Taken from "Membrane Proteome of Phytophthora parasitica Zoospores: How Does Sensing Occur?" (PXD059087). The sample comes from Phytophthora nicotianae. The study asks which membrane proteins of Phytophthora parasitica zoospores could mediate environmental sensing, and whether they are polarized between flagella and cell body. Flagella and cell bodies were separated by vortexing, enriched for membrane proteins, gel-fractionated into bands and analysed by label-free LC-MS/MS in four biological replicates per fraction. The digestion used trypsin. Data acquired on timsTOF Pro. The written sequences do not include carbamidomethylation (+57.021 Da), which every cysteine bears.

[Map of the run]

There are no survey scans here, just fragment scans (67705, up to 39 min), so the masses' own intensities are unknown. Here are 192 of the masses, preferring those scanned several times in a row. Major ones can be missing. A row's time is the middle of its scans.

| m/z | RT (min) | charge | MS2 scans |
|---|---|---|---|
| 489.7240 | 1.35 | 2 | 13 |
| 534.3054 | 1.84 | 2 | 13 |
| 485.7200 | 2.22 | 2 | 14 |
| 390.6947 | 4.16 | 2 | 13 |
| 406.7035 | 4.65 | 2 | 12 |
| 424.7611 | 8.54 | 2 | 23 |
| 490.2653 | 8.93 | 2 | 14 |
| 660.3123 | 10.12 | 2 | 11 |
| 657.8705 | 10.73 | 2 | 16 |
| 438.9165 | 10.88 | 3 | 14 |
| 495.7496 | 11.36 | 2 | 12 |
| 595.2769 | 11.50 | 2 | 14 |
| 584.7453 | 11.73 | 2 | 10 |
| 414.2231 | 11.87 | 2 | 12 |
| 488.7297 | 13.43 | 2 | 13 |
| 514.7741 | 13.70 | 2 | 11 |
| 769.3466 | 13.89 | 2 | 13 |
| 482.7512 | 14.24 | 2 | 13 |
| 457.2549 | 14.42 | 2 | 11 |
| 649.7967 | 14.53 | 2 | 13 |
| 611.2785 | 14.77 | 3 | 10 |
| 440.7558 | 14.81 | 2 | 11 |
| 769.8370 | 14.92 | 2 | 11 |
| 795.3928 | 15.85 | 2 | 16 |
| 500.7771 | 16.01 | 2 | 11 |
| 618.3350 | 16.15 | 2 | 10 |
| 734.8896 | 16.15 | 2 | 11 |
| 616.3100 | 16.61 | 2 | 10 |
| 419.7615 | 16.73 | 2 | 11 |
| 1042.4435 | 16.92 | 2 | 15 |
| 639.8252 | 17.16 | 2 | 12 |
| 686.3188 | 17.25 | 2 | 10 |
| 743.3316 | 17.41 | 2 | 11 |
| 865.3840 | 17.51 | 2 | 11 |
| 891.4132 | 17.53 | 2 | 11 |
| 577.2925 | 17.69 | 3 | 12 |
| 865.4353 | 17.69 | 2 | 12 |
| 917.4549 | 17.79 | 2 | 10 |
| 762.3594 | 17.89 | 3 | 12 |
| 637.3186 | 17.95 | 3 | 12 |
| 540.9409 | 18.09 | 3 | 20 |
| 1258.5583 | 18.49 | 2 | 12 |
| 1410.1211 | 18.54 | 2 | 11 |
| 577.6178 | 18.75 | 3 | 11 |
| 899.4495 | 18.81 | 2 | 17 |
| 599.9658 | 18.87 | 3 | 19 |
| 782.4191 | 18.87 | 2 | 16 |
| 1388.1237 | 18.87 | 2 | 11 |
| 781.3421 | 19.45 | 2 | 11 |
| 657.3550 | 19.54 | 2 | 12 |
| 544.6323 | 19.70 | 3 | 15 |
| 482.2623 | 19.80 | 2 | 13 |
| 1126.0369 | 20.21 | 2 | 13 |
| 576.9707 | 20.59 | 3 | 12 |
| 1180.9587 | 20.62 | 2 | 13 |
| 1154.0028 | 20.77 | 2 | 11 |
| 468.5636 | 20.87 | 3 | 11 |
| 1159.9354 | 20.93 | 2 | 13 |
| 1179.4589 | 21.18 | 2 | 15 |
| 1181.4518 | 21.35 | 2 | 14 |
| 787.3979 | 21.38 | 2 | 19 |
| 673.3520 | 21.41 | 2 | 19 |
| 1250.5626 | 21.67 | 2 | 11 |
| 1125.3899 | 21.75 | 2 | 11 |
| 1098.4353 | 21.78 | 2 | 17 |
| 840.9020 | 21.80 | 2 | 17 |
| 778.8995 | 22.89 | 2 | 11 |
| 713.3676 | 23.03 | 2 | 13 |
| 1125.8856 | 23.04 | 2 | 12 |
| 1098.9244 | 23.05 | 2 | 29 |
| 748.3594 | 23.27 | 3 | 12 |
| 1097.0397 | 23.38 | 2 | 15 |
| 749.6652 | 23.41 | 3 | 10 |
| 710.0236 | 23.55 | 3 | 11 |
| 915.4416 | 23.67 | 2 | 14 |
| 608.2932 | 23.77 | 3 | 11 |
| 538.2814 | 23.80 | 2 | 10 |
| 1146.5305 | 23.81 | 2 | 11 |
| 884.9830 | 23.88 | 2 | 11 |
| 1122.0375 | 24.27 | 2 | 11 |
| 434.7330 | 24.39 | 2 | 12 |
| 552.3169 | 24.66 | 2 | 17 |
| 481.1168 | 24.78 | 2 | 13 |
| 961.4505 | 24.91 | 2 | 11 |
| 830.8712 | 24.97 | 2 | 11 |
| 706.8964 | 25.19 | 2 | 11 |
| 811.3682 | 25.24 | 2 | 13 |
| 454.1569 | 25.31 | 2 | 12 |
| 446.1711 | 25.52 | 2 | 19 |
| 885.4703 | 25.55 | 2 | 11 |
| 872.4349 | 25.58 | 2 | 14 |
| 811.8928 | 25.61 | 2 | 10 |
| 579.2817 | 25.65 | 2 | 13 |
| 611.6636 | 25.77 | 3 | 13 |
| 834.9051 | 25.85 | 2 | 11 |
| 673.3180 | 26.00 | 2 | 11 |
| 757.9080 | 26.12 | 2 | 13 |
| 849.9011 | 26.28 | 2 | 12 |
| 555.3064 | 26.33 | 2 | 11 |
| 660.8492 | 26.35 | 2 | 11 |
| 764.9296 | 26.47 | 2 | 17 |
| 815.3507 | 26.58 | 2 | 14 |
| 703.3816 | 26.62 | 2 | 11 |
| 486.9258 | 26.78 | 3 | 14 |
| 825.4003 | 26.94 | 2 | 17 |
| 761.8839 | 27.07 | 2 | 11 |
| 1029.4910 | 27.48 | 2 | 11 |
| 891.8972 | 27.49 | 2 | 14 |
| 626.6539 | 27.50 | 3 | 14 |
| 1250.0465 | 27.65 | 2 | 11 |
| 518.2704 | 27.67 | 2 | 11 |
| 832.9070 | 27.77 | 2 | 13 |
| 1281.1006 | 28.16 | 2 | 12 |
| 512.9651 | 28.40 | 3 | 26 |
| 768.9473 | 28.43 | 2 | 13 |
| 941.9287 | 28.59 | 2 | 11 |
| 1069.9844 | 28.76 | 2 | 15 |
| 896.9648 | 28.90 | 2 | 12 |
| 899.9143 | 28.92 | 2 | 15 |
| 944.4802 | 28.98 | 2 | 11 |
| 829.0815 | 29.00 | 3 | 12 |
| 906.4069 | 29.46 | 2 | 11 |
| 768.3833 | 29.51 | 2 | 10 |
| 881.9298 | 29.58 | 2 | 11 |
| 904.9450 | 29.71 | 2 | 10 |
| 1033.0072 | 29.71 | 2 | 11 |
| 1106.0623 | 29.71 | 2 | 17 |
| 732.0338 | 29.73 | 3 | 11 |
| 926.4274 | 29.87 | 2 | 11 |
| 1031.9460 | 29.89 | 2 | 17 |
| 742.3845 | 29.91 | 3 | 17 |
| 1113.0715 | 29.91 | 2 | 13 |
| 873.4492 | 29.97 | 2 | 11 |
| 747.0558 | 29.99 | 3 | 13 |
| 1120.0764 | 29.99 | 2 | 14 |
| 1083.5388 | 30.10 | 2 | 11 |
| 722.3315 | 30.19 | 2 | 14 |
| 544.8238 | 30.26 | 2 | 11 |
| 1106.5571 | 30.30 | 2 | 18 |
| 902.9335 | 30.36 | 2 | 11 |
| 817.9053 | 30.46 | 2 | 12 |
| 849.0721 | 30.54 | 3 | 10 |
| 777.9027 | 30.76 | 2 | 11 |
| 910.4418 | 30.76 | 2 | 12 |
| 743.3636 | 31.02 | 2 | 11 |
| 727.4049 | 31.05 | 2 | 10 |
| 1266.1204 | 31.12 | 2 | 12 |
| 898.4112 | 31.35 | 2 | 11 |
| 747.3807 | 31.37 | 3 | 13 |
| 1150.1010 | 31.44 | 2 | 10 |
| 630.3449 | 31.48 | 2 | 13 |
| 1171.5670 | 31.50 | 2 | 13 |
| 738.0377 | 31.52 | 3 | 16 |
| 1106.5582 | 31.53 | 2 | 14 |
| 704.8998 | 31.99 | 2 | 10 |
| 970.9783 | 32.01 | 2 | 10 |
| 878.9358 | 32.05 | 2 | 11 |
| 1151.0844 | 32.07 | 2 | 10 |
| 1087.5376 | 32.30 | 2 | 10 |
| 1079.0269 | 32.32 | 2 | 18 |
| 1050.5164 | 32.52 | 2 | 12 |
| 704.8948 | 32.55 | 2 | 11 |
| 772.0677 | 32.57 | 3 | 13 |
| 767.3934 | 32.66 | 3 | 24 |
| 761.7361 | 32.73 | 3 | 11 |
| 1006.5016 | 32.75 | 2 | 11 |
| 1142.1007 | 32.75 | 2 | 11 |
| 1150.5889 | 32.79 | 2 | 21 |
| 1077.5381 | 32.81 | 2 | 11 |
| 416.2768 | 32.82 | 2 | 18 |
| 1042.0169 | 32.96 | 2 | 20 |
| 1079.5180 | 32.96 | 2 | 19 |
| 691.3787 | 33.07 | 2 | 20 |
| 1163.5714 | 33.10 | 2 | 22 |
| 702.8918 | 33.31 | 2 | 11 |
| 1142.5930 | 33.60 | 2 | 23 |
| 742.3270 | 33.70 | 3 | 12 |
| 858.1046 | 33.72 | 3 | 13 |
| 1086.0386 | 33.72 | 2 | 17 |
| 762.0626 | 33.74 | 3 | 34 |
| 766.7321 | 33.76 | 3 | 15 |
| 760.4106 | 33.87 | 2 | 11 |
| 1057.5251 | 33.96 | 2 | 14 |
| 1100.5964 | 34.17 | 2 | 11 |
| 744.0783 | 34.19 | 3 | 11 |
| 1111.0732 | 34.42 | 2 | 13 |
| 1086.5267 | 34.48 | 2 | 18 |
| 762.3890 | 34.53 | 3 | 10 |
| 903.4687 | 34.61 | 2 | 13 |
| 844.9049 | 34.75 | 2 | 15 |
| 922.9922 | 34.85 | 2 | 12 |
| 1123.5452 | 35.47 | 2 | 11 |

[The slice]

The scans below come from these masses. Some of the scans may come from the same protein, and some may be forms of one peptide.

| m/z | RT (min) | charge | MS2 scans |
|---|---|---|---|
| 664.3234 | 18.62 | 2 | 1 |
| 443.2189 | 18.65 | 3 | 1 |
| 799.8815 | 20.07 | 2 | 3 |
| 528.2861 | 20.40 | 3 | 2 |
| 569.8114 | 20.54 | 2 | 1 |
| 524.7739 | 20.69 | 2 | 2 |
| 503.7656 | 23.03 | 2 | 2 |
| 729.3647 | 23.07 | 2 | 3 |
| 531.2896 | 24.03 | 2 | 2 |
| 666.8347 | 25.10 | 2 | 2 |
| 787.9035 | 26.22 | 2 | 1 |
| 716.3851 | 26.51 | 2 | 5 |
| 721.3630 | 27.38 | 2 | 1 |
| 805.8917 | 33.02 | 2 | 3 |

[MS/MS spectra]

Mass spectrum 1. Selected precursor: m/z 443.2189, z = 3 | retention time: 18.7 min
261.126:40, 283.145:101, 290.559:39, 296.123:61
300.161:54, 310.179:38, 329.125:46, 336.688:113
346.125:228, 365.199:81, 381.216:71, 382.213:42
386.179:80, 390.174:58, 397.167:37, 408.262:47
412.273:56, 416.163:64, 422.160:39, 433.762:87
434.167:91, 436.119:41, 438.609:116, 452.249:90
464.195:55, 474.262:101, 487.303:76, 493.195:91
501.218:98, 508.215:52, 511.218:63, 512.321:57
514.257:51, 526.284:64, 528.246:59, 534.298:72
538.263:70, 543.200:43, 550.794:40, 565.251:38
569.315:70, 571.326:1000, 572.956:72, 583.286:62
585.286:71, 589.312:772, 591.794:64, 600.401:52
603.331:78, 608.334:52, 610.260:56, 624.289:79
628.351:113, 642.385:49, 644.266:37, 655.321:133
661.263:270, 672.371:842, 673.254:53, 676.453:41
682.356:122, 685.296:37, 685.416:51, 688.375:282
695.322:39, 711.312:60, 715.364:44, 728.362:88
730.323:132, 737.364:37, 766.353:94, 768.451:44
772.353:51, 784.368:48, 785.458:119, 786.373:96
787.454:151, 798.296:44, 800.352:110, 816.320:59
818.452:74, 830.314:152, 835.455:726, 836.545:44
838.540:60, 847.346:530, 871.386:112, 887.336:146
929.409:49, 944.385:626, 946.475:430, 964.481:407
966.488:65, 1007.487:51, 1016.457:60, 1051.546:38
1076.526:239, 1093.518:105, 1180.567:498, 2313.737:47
Rank 1: FSEEFVHAAYK (0.99)
Protein: Carbamoyl phosphate synthase arginine-specific large chain (L914_13927, W2MWI7)
Peak labels:
ion	m/z
y2	310.18
internal SEE	346.13
y3	381.22
y4	452.25
b4	493.20
y9-H2O++	538.26
y5	589.31
y6	688.38
y7	835.46
b8-H2O	929.41
y8-H2O	946.48
y8	964.48
y9-NH3	1076.53
y9	1093.52
y10	1180.57

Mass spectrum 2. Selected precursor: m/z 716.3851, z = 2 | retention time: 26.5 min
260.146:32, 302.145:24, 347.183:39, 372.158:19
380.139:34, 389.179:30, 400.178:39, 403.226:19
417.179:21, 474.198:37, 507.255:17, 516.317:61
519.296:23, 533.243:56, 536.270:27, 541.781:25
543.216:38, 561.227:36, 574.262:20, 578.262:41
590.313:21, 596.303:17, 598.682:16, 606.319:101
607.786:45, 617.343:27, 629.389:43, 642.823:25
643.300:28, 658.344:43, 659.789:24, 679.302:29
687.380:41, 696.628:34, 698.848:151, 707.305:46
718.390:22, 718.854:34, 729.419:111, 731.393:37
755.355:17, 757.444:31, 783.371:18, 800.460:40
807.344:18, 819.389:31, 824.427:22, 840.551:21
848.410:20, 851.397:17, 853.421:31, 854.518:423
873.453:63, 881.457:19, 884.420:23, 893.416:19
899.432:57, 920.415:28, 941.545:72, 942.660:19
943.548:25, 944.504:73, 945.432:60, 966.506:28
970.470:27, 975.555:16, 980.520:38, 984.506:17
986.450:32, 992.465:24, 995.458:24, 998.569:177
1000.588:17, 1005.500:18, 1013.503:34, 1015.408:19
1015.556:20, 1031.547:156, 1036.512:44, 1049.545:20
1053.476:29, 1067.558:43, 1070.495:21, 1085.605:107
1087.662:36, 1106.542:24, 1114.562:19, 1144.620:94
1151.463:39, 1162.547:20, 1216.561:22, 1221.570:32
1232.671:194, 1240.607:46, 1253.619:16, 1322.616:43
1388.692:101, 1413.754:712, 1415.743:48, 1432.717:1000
Rank 1: QAFSGSPQILVER (0.99)
Protein: Carbamoyl phosphate synthase arginine-specific large chain (L914_13927, W2MWI7)
Peak labels:
ion	m/z
y3	403.23
b4-NH3	417.18
b5-NH3	474.20
y4	516.32
b6-NH3	561.23
b6	578.26
y5	629.39
y7	854.52
b9-NH3	899.43
y8	941.55
y9	998.57
y10	1085.61
y11	1232.67
b12-NH3	1240.61

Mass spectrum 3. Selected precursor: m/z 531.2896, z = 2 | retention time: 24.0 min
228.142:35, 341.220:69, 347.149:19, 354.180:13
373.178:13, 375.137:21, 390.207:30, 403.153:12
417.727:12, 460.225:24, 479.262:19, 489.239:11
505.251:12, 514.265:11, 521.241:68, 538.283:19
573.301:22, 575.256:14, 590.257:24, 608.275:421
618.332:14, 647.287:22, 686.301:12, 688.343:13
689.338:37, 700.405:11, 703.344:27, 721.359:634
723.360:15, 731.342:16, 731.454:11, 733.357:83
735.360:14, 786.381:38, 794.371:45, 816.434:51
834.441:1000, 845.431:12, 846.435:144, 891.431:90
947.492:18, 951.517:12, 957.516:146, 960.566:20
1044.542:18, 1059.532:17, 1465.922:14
Rank 1: NILLSMQDK (0.99)
Protein: Carbamoyl phosphate synthase arginine-specific large chain (L914_13927, W2MWI7)
Peak labels:
ion	m/z
b3	341.22
y3-NH3	373.18
internal MQD	375.14
y7++	417.73
internal LSMQ	460.23
y4	521.24
y5	608.28
y6-H2O	703.34
y6	721.36
y7-H2O	816.43
y7	834.44

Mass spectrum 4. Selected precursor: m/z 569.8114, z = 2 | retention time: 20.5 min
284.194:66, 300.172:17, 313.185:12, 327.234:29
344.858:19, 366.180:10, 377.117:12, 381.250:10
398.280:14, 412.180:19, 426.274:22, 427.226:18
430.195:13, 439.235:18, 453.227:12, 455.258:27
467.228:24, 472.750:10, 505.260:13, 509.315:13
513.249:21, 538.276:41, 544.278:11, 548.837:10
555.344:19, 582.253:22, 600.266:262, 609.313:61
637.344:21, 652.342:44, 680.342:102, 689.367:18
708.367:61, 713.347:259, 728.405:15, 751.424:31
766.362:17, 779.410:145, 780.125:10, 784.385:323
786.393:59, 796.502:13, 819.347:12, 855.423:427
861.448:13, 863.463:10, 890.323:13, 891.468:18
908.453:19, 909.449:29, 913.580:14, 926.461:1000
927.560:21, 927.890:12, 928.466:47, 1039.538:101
Rank 1: VIAAAISEHVE (0.99)
Protein: Carbamoyl phosphate synthase arginine-specific large chain (L914_13927, W2MWI7)
Peak labels:
ion	m/z
b3	284.19
y3-H2O	366.18
a5	398.28
b5	426.27
internal ISEH	467.23
y5-H2O	582.25
y5	600.27
y6	713.35
y7-H2O	766.36
y7	784.39
y8	855.42
y9-H2O	908.45
y9	926.46
y10	1039.54

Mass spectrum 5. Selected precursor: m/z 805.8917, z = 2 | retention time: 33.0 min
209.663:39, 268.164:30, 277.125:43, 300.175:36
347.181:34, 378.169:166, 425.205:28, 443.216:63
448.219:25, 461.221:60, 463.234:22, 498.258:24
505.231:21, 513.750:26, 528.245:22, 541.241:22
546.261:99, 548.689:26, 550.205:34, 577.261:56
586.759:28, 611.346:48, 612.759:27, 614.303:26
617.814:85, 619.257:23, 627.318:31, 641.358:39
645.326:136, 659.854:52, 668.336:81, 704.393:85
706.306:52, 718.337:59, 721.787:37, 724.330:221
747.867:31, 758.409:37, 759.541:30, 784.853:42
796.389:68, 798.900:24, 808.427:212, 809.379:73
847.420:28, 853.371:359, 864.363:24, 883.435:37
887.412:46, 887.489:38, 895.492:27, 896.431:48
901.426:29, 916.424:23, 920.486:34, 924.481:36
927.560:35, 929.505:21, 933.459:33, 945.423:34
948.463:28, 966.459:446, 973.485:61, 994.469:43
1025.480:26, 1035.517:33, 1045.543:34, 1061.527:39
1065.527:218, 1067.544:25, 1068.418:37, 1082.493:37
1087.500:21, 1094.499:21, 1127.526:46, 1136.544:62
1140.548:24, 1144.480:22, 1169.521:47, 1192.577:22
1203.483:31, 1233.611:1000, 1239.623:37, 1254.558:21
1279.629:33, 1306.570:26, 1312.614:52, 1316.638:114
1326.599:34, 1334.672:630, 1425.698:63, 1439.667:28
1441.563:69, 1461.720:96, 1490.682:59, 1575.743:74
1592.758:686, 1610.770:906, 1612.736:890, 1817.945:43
Rank 1: FETPAVLEFEDGTR (0.99)
Protein: Carbamoyl phosphate synthase arginine-specific large chain (L914_13927, W2MWI7)
Peak labels:
ion	m/z
b2	277.13
b3	378.17
y4	448.22
b5-H2O	528.25
b5	546.26
y5	577.26
b6-H2O	627.32
b6	645.33
y6-H2O	706.31
y6	724.33
b7	758.41
y7	853.37
y8-H2O	948.46
y8	966.46
y9	1065.53
y10	1136.54
y11	1233.61
y12-H2O	1316.64
y12	1334.67
prec	1610.77

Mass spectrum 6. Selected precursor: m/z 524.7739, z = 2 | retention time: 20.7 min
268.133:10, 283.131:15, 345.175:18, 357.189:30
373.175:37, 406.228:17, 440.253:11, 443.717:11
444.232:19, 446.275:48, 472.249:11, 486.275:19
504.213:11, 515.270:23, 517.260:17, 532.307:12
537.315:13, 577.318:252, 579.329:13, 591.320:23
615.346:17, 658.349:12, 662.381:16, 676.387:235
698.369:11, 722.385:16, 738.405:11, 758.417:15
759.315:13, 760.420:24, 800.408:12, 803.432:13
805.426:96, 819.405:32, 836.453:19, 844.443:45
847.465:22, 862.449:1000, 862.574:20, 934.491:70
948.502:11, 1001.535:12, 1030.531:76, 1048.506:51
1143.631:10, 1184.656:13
Rank 1: SVGEVMSIAR (0.90)
Protein: Carbamoyl phosphate synthase arginine-specific large chain (L914_13927, W2MWI7)
Peak labels:
ion	m/z
b4	373.18
y4	446.28
b5	472.25
y5	577.32
y6	676.39
y7	805.43
y8-H2O	844.44
y8	862.45

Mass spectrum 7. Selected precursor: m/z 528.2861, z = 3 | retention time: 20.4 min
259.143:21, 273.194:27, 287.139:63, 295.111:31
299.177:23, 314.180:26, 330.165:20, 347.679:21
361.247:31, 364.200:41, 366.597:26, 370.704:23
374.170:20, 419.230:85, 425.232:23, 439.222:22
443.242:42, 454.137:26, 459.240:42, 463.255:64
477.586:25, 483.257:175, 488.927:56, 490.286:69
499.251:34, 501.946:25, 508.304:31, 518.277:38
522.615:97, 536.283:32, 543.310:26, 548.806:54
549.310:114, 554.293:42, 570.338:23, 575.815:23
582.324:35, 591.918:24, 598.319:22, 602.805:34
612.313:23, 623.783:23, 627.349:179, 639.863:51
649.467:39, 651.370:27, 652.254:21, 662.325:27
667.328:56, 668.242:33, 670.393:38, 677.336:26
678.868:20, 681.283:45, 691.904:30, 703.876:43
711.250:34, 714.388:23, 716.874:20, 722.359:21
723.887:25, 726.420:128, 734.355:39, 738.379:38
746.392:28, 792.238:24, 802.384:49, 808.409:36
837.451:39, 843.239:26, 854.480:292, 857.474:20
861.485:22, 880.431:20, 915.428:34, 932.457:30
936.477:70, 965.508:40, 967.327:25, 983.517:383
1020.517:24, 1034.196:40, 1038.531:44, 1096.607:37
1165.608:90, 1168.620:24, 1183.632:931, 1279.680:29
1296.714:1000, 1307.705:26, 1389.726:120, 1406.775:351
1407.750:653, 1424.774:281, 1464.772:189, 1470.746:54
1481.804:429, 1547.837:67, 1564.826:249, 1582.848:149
Rank 1: TGQLSIEQVHEITK (0.99)
Protein: Carbamoyl phosphate synthase arginine-specific large chain (L914_13927, W2MWI7)
Peak labels:
ion	m/z
a3	259.14
b3	287.14
y5++	314.18
internal SIE	330.17
y3	361.25
y7-NH3++	419.23
y8-H2O++	483.26
y4	490.29
prec-NH3+++	522.62
y9++	548.81
b6-H2O	582.32
b11-H2O++	602.81
y5	627.35
y11-H2O++	639.86
y12-H2O++	703.88
y6	726.42
y7-NH3	837.45
y7	854.48
y8-H2O	965.51
y8	983.52
y9	1096.61
y10-H2O	1165.61
y10	1183.63
y11-NH3	1279.68
y11	1296.71
y12-H2O	1406.78
y12-NH3	1407.75
y12	1424.77
y13-NH3	1464.77
y13	1481.80
prec	1582.85

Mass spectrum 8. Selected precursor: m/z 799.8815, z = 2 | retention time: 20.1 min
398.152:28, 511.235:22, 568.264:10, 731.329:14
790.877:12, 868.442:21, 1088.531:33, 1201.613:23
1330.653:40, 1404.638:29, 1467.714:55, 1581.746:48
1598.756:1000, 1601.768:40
Rank 1: MHELGYNLYTTEK (0.99)
Protein: Carbamoyl phosphate synthase arginine-specific large chain (L914_13927, W2MWI7)
Peak labels:
ion	m/z
b3	398.15
b4	511.24
b5	568.26
b6	731.33
prec-H2O++	790.88
y7	868.44
y9	1088.53
y10	1201.61
y11	1330.65
y12	1467.71
prec	1598.76

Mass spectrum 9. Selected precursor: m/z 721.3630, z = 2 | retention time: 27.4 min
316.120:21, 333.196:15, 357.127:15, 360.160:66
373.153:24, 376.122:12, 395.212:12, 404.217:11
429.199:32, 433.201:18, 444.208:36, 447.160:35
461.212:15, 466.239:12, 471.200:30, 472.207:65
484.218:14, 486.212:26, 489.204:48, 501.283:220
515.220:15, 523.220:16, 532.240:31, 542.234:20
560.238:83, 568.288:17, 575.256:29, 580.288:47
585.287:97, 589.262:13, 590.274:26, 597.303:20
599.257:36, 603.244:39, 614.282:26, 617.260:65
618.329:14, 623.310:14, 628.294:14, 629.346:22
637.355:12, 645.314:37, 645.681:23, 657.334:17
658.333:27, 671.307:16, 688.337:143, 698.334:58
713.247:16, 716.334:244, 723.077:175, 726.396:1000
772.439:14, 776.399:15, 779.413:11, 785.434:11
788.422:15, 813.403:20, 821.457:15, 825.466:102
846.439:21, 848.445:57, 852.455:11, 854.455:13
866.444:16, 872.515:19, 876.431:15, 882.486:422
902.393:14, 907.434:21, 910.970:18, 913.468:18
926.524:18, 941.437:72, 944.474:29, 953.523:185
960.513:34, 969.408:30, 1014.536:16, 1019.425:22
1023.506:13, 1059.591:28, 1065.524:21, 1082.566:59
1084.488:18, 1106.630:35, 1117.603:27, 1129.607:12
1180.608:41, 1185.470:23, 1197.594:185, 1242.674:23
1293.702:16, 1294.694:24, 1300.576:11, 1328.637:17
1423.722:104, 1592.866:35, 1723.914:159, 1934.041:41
Rank 1: LMDEAGVPQPAWK (0.99)
Protein: Carbamoyl phosphate synthase arginine-specific large chain (L914_13927, W2MWI7)
Peak labels:
ion	m/z
y2	333.20
b3	360.16
b4	489.20
y4	501.28
b5-H2O	542.23
b5	560.24
internal PQPAW	580.29
b6-H2O	599.26
b6	617.26
y5	629.35
a7	688.34
b7	716.33
y6	726.40
y7	825.47
y8	882.49
b9	941.44
y9	953.52
y10	1082.57
y11	1197.59
y12	1328.64

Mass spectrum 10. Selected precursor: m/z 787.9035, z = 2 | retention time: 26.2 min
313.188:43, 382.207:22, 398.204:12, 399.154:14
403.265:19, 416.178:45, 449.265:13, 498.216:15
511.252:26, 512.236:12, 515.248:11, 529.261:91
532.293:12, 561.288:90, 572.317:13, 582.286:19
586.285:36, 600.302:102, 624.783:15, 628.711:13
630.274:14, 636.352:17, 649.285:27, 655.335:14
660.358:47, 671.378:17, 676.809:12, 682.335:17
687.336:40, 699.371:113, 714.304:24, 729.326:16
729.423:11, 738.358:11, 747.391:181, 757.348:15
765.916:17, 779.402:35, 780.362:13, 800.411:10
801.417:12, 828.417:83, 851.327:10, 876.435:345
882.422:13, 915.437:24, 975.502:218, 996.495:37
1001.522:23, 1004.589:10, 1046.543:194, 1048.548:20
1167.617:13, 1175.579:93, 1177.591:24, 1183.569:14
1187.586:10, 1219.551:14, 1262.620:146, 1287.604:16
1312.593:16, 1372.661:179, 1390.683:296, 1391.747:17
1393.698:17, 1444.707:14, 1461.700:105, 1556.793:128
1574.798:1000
Rank 1: IAQSEAVESVEDAVK (0.99)
Protein: Carbamoyl phosphate synthase arginine-specific large chain (L914_13927, W2MWI7)
Peak labels:
ion	m/z
b3	313.19
b4-H2O	382.21
internal AQSE	416.18
b5-H2O	511.25
b5-NH3	512.24
b5	529.26
y5	561.29
b6-H2O	582.29
b6	600.30
y6	660.36
a7	671.38
b7-NH3	682.34
y13-NH3++	687.34
b7	699.37
y7	747.39
b8	828.42
y8	876.44
b9	915.44
y9	975.50
b10-H2O	996.50
y10	1046.54
y11	1175.58
y12	1262.62
b13-NH3	1312.59
y13-H2O	1372.66
y13	1390.68
y14-NH3	1444.71
y14	1461.70
prec	1574.80

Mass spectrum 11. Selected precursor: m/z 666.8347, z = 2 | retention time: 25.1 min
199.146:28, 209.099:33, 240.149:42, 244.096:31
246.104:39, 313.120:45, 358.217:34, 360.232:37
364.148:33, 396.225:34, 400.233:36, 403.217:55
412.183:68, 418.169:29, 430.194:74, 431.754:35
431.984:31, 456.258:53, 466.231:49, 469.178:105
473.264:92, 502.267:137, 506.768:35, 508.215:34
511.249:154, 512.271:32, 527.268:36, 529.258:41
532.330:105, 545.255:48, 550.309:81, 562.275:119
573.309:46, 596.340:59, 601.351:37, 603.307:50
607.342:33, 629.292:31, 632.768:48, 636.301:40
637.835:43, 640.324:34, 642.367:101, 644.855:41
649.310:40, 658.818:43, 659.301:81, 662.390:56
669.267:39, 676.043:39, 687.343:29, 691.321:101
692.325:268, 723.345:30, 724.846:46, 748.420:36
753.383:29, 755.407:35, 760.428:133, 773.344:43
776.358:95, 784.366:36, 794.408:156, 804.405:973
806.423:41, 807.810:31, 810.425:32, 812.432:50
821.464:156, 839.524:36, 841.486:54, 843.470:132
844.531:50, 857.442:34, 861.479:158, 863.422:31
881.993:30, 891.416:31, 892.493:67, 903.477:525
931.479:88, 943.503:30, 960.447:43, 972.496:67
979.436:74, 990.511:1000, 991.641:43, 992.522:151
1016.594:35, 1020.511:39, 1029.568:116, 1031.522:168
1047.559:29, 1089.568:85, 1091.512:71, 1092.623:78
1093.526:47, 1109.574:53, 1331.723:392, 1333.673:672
Rank 1: GADVSVIECNLR (0.99)
Protein: Carbamoyl phosphate synthase arginine-specific large chain (L914_13927, W2MWI7)
Peak labels:
ion	m/z
b3	244.10
b5-H2O	412.18
b5	430.19
b6-H2O	511.25
b6	529.26
y4-NH3	545.26
y4	562.28
y5	691.32
b8-H2O	753.38
y6	804.41
y7	903.48
y8-H2O	972.50
y8	990.51
y9	1089.57

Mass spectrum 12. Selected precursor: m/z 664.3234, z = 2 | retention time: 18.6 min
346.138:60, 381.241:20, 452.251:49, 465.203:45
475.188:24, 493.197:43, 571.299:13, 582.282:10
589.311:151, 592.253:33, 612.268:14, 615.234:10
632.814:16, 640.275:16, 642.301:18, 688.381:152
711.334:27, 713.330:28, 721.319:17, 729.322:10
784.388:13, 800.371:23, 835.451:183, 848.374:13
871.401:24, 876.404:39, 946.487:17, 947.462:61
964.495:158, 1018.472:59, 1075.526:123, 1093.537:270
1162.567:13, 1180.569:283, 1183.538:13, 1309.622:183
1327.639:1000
The same neutral mass as scan 1, at another charge and at about the same time. The peaks in common include that scan's b4, y4, y5, y6, y7, y8, y9 and y10.
Rank 1: FSEEFVHAAYK (0.99)
Protein: Carbamoyl phosphate synthase arginine-specific large chain (L914_13927, W2MWI7)
Peak labels:
ion	m/z
b3-H2O	346.14
y4	452.25
a4	465.20
b4-H2O	475.19
b4	493.20
y10-NH3++	582.28
y5	589.31
y6	688.38
b6-H2O	721.32
y7	835.45
b7	876.40
y8-H2O	946.49
y8-NH3	947.46
y8	964.50
b9	1018.47
y9-H2O	1075.53
y9	1093.54
y10-H2O	1162.57
y10	1180.57
prec	1327.64

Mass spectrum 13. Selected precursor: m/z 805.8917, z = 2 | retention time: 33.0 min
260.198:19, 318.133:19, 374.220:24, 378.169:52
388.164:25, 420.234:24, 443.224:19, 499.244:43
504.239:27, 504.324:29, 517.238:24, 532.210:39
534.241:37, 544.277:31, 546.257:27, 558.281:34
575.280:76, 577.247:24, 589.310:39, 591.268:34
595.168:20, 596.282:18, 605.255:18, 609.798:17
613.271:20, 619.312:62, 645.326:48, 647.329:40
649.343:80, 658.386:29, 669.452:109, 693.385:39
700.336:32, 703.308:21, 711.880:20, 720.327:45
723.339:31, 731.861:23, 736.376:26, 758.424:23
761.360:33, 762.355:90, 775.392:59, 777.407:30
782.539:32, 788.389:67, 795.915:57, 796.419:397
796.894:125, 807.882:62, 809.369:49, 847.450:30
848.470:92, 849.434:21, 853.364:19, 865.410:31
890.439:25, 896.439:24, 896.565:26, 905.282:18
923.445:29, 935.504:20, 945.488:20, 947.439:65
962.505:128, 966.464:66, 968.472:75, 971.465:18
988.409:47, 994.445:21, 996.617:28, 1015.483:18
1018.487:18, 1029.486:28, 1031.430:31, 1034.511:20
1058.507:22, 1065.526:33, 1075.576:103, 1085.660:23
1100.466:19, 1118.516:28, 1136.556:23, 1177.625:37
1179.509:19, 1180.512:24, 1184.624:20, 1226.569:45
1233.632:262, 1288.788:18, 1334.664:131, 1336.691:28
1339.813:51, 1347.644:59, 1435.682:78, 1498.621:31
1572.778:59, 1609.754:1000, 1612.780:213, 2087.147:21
Same precursor as scan 5 and at about the same time. Shared peaks include scan 5's b6, y5, y7, y8, y9, y10, y11 and y12.
Rank 1: FETPAVLEFEDGTR (0.99)
Protein: Carbamoyl phosphate synthase arginine-specific large chain (L914_13927, W2MWI7)
Peak labels:
ion	m/z
b3	378.17
b5	546.26
y5	577.25
b6	645.33
y13-H2O++	723.34
prec-H2O++	796.89
y7	853.36
y8	966.46
b9	1034.51
y9	1065.53
y10	1136.56
y11	1233.63
y12	1334.66

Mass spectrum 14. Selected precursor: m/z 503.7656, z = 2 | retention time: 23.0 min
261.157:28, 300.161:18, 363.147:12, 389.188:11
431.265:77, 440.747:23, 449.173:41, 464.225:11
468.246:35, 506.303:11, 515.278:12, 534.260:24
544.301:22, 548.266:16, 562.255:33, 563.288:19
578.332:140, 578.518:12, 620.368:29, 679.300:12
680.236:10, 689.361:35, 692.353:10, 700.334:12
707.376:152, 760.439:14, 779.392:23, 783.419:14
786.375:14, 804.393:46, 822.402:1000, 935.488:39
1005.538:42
Rank 1: ALDEFGLNK (0.99)
Protein: Carbamoyl phosphate synthase arginine-specific large chain (L914_13927, W2MWI7)
Peak labels:
ion	m/z
y2	261.16
y4	431.27
y8++	468.25
y5	578.33
y6-H2O	689.36
y6	707.38
y7-H2O	804.39
y7	822.40
y8	935.49

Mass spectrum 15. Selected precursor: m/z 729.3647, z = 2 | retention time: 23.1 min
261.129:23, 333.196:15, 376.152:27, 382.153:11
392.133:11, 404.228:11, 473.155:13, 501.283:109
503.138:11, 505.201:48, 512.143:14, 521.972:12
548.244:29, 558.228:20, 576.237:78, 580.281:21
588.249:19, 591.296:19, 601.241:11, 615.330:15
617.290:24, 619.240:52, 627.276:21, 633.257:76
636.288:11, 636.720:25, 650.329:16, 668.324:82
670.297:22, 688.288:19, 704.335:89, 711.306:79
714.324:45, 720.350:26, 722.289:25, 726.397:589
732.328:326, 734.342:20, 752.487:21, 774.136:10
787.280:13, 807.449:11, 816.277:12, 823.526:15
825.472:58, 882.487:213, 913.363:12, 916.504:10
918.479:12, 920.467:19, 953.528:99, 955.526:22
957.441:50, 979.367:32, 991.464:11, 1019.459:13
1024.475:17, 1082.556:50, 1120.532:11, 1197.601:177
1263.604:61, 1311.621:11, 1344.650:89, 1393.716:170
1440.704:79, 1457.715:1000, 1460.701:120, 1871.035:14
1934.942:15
Relative to scan 9, the neutral mass is about 16.00 Da heavier. The peaks in common include that scan's y2, y4, y6, y7, y8, y9, y10 and y11. Shifted by that mass: scan 9's b4 to 505.20, b5 to 576.24, b6 to 633.26, b7 to 732.33, b9 to 957.44.
Rank 1: LM(+15.99)DEAGVPQPAWK (0.99)
Protein: Carbamoyl phosphate synthase arginine-specific large chain (L914_13927, W2MWI7)
Peak labels:
ion	m/z
b2	261.13
y2	333.20
b3	376.15
y3	404.23
y4	501.28
b4	505.20
a5	548.24
b5-H2O	558.23
b5	576.24
b6	633.26
a7	704.34
b7-H2O	714.32
prec-H2O++	720.35
y6	726.40
b7	732.33
y7	825.47
y8	882.49
y9	953.53
b9	957.44
y10	1082.56
y11	1197.60
b12	1311.62
y12	1344.65
prec	1457.72

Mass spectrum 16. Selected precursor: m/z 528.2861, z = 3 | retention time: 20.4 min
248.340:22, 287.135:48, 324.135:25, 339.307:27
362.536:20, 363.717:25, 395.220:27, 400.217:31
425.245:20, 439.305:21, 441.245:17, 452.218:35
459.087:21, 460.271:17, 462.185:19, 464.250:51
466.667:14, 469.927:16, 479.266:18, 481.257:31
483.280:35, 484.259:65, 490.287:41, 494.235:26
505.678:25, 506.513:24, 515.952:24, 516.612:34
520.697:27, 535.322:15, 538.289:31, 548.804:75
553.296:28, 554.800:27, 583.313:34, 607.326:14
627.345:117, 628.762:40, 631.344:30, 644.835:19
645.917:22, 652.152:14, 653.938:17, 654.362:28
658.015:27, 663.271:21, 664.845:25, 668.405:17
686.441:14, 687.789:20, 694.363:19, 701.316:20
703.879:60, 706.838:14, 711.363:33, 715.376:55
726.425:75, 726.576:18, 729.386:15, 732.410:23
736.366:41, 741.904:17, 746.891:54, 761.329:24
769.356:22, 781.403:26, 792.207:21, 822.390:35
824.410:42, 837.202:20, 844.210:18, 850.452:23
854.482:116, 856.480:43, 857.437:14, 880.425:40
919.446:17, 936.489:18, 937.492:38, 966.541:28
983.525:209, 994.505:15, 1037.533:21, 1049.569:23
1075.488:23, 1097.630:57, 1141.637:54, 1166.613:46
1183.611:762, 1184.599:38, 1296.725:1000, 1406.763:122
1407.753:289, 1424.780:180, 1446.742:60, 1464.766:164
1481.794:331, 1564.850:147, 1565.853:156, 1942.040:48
The same precursor as scan 7 and at about the same time. The peaks in common include that scan's y6, y7, y8, y9++, y10, y11, y12 and y13.
Rank 1: TGQLSIEQVHEITK (0.99)
Protein: Carbamoyl phosphate synthase arginine-specific large chain (L914_13927, W2MWI7)
Peak labels:
ion	m/z
b3	287.14
y6++	363.72
b4	400.22
y4	490.29
internal EQVH	494.24
b10-H2O++	538.29
y9++	548.80
b6-NH3	583.31
y5	627.35
y12-H2O++	703.88
b7-H2O	711.36
y6	726.43
b7	729.39
y13-H2O++	732.41
y7	854.48
b8	857.44
y8	983.53
y10-NH3	1166.61
y10	1183.61
y11	1296.73
y12-H2O	1406.76
y12-NH3	1407.75
y12	1424.78
y13-NH3	1464.77
y13	1481.79

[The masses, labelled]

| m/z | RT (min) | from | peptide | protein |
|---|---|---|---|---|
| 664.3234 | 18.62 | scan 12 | FSEEFVHAAYK | Carbamoyl phosphate synthase arginine-specific large chain (W2MWI7) |
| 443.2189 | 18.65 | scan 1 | FSEEFVHAAYK | Carbamoyl phosphate synthase arginine-specific large chain (W2MWI7) |
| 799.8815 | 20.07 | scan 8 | MHELGYNLYTTEK | Carbamoyl phosphate synthase arginine-specific large chain (W2MWI7) |
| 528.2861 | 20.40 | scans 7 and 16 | TGQLSIEQVHEITK | Carbamoyl phosphate synthase arginine-specific large chain (W2MWI7) |
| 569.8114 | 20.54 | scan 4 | VIAAAISEHVE | Carbamoyl phosphate synthase arginine-specific large chain (W2MWI7) |
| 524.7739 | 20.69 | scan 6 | SVGEVMSIAR | Carbamoyl phosphate synthase arginine-specific large chain (W2MWI7) |
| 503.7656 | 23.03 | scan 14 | ALDEFGLNK | Carbamoyl phosphate synthase arginine-specific large chain (W2MWI7) |
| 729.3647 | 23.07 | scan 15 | LM(+15.99)DEAGVPQPAWK | Carbamoyl phosphate synthase arginine-specific large chain (W2MWI7) |
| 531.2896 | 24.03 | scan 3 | NILLSMQDK | Carbamoyl phosphate synthase arginine-specific large chain (W2MWI7) |
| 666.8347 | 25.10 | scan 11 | GADVSVIECNLR | Carbamoyl phosphate synthase arginine-specific large chain (W2MWI7) |
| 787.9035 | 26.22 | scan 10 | IAQSEAVESVEDAVK | Carbamoyl phosphate synthase arginine-specific large chain (W2MWI7) |
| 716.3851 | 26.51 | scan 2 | QAFSGSPQILVER | Carbamoyl phosphate synthase arginine-specific large chain (W2MWI7) |
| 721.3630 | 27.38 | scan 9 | LMDEAGVPQPAWK | Carbamoyl phosphate synthase arginine-specific large chain (W2MWI7) |
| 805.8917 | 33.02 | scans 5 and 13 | FETPAVLEFEDGTR | Carbamoyl phosphate synthase arginine-specific large chain (W2MWI7) |

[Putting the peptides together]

- Scans 1, 2, 3, 4, 5, 6, 7, 8, 9, 10, 11, 12, 13, 14, 15 and 16: 12 peptides of Carbamoyl phosphate synthase arginine-specific large chain (L914_13927, W2MWI7). These scans cover residues 38-51, 107-115, 563-577, 614-626, 796-805, 858-871, 1096-1108, 1188-1198, 1249-1260 and 1362-1394 of its 1511 residues.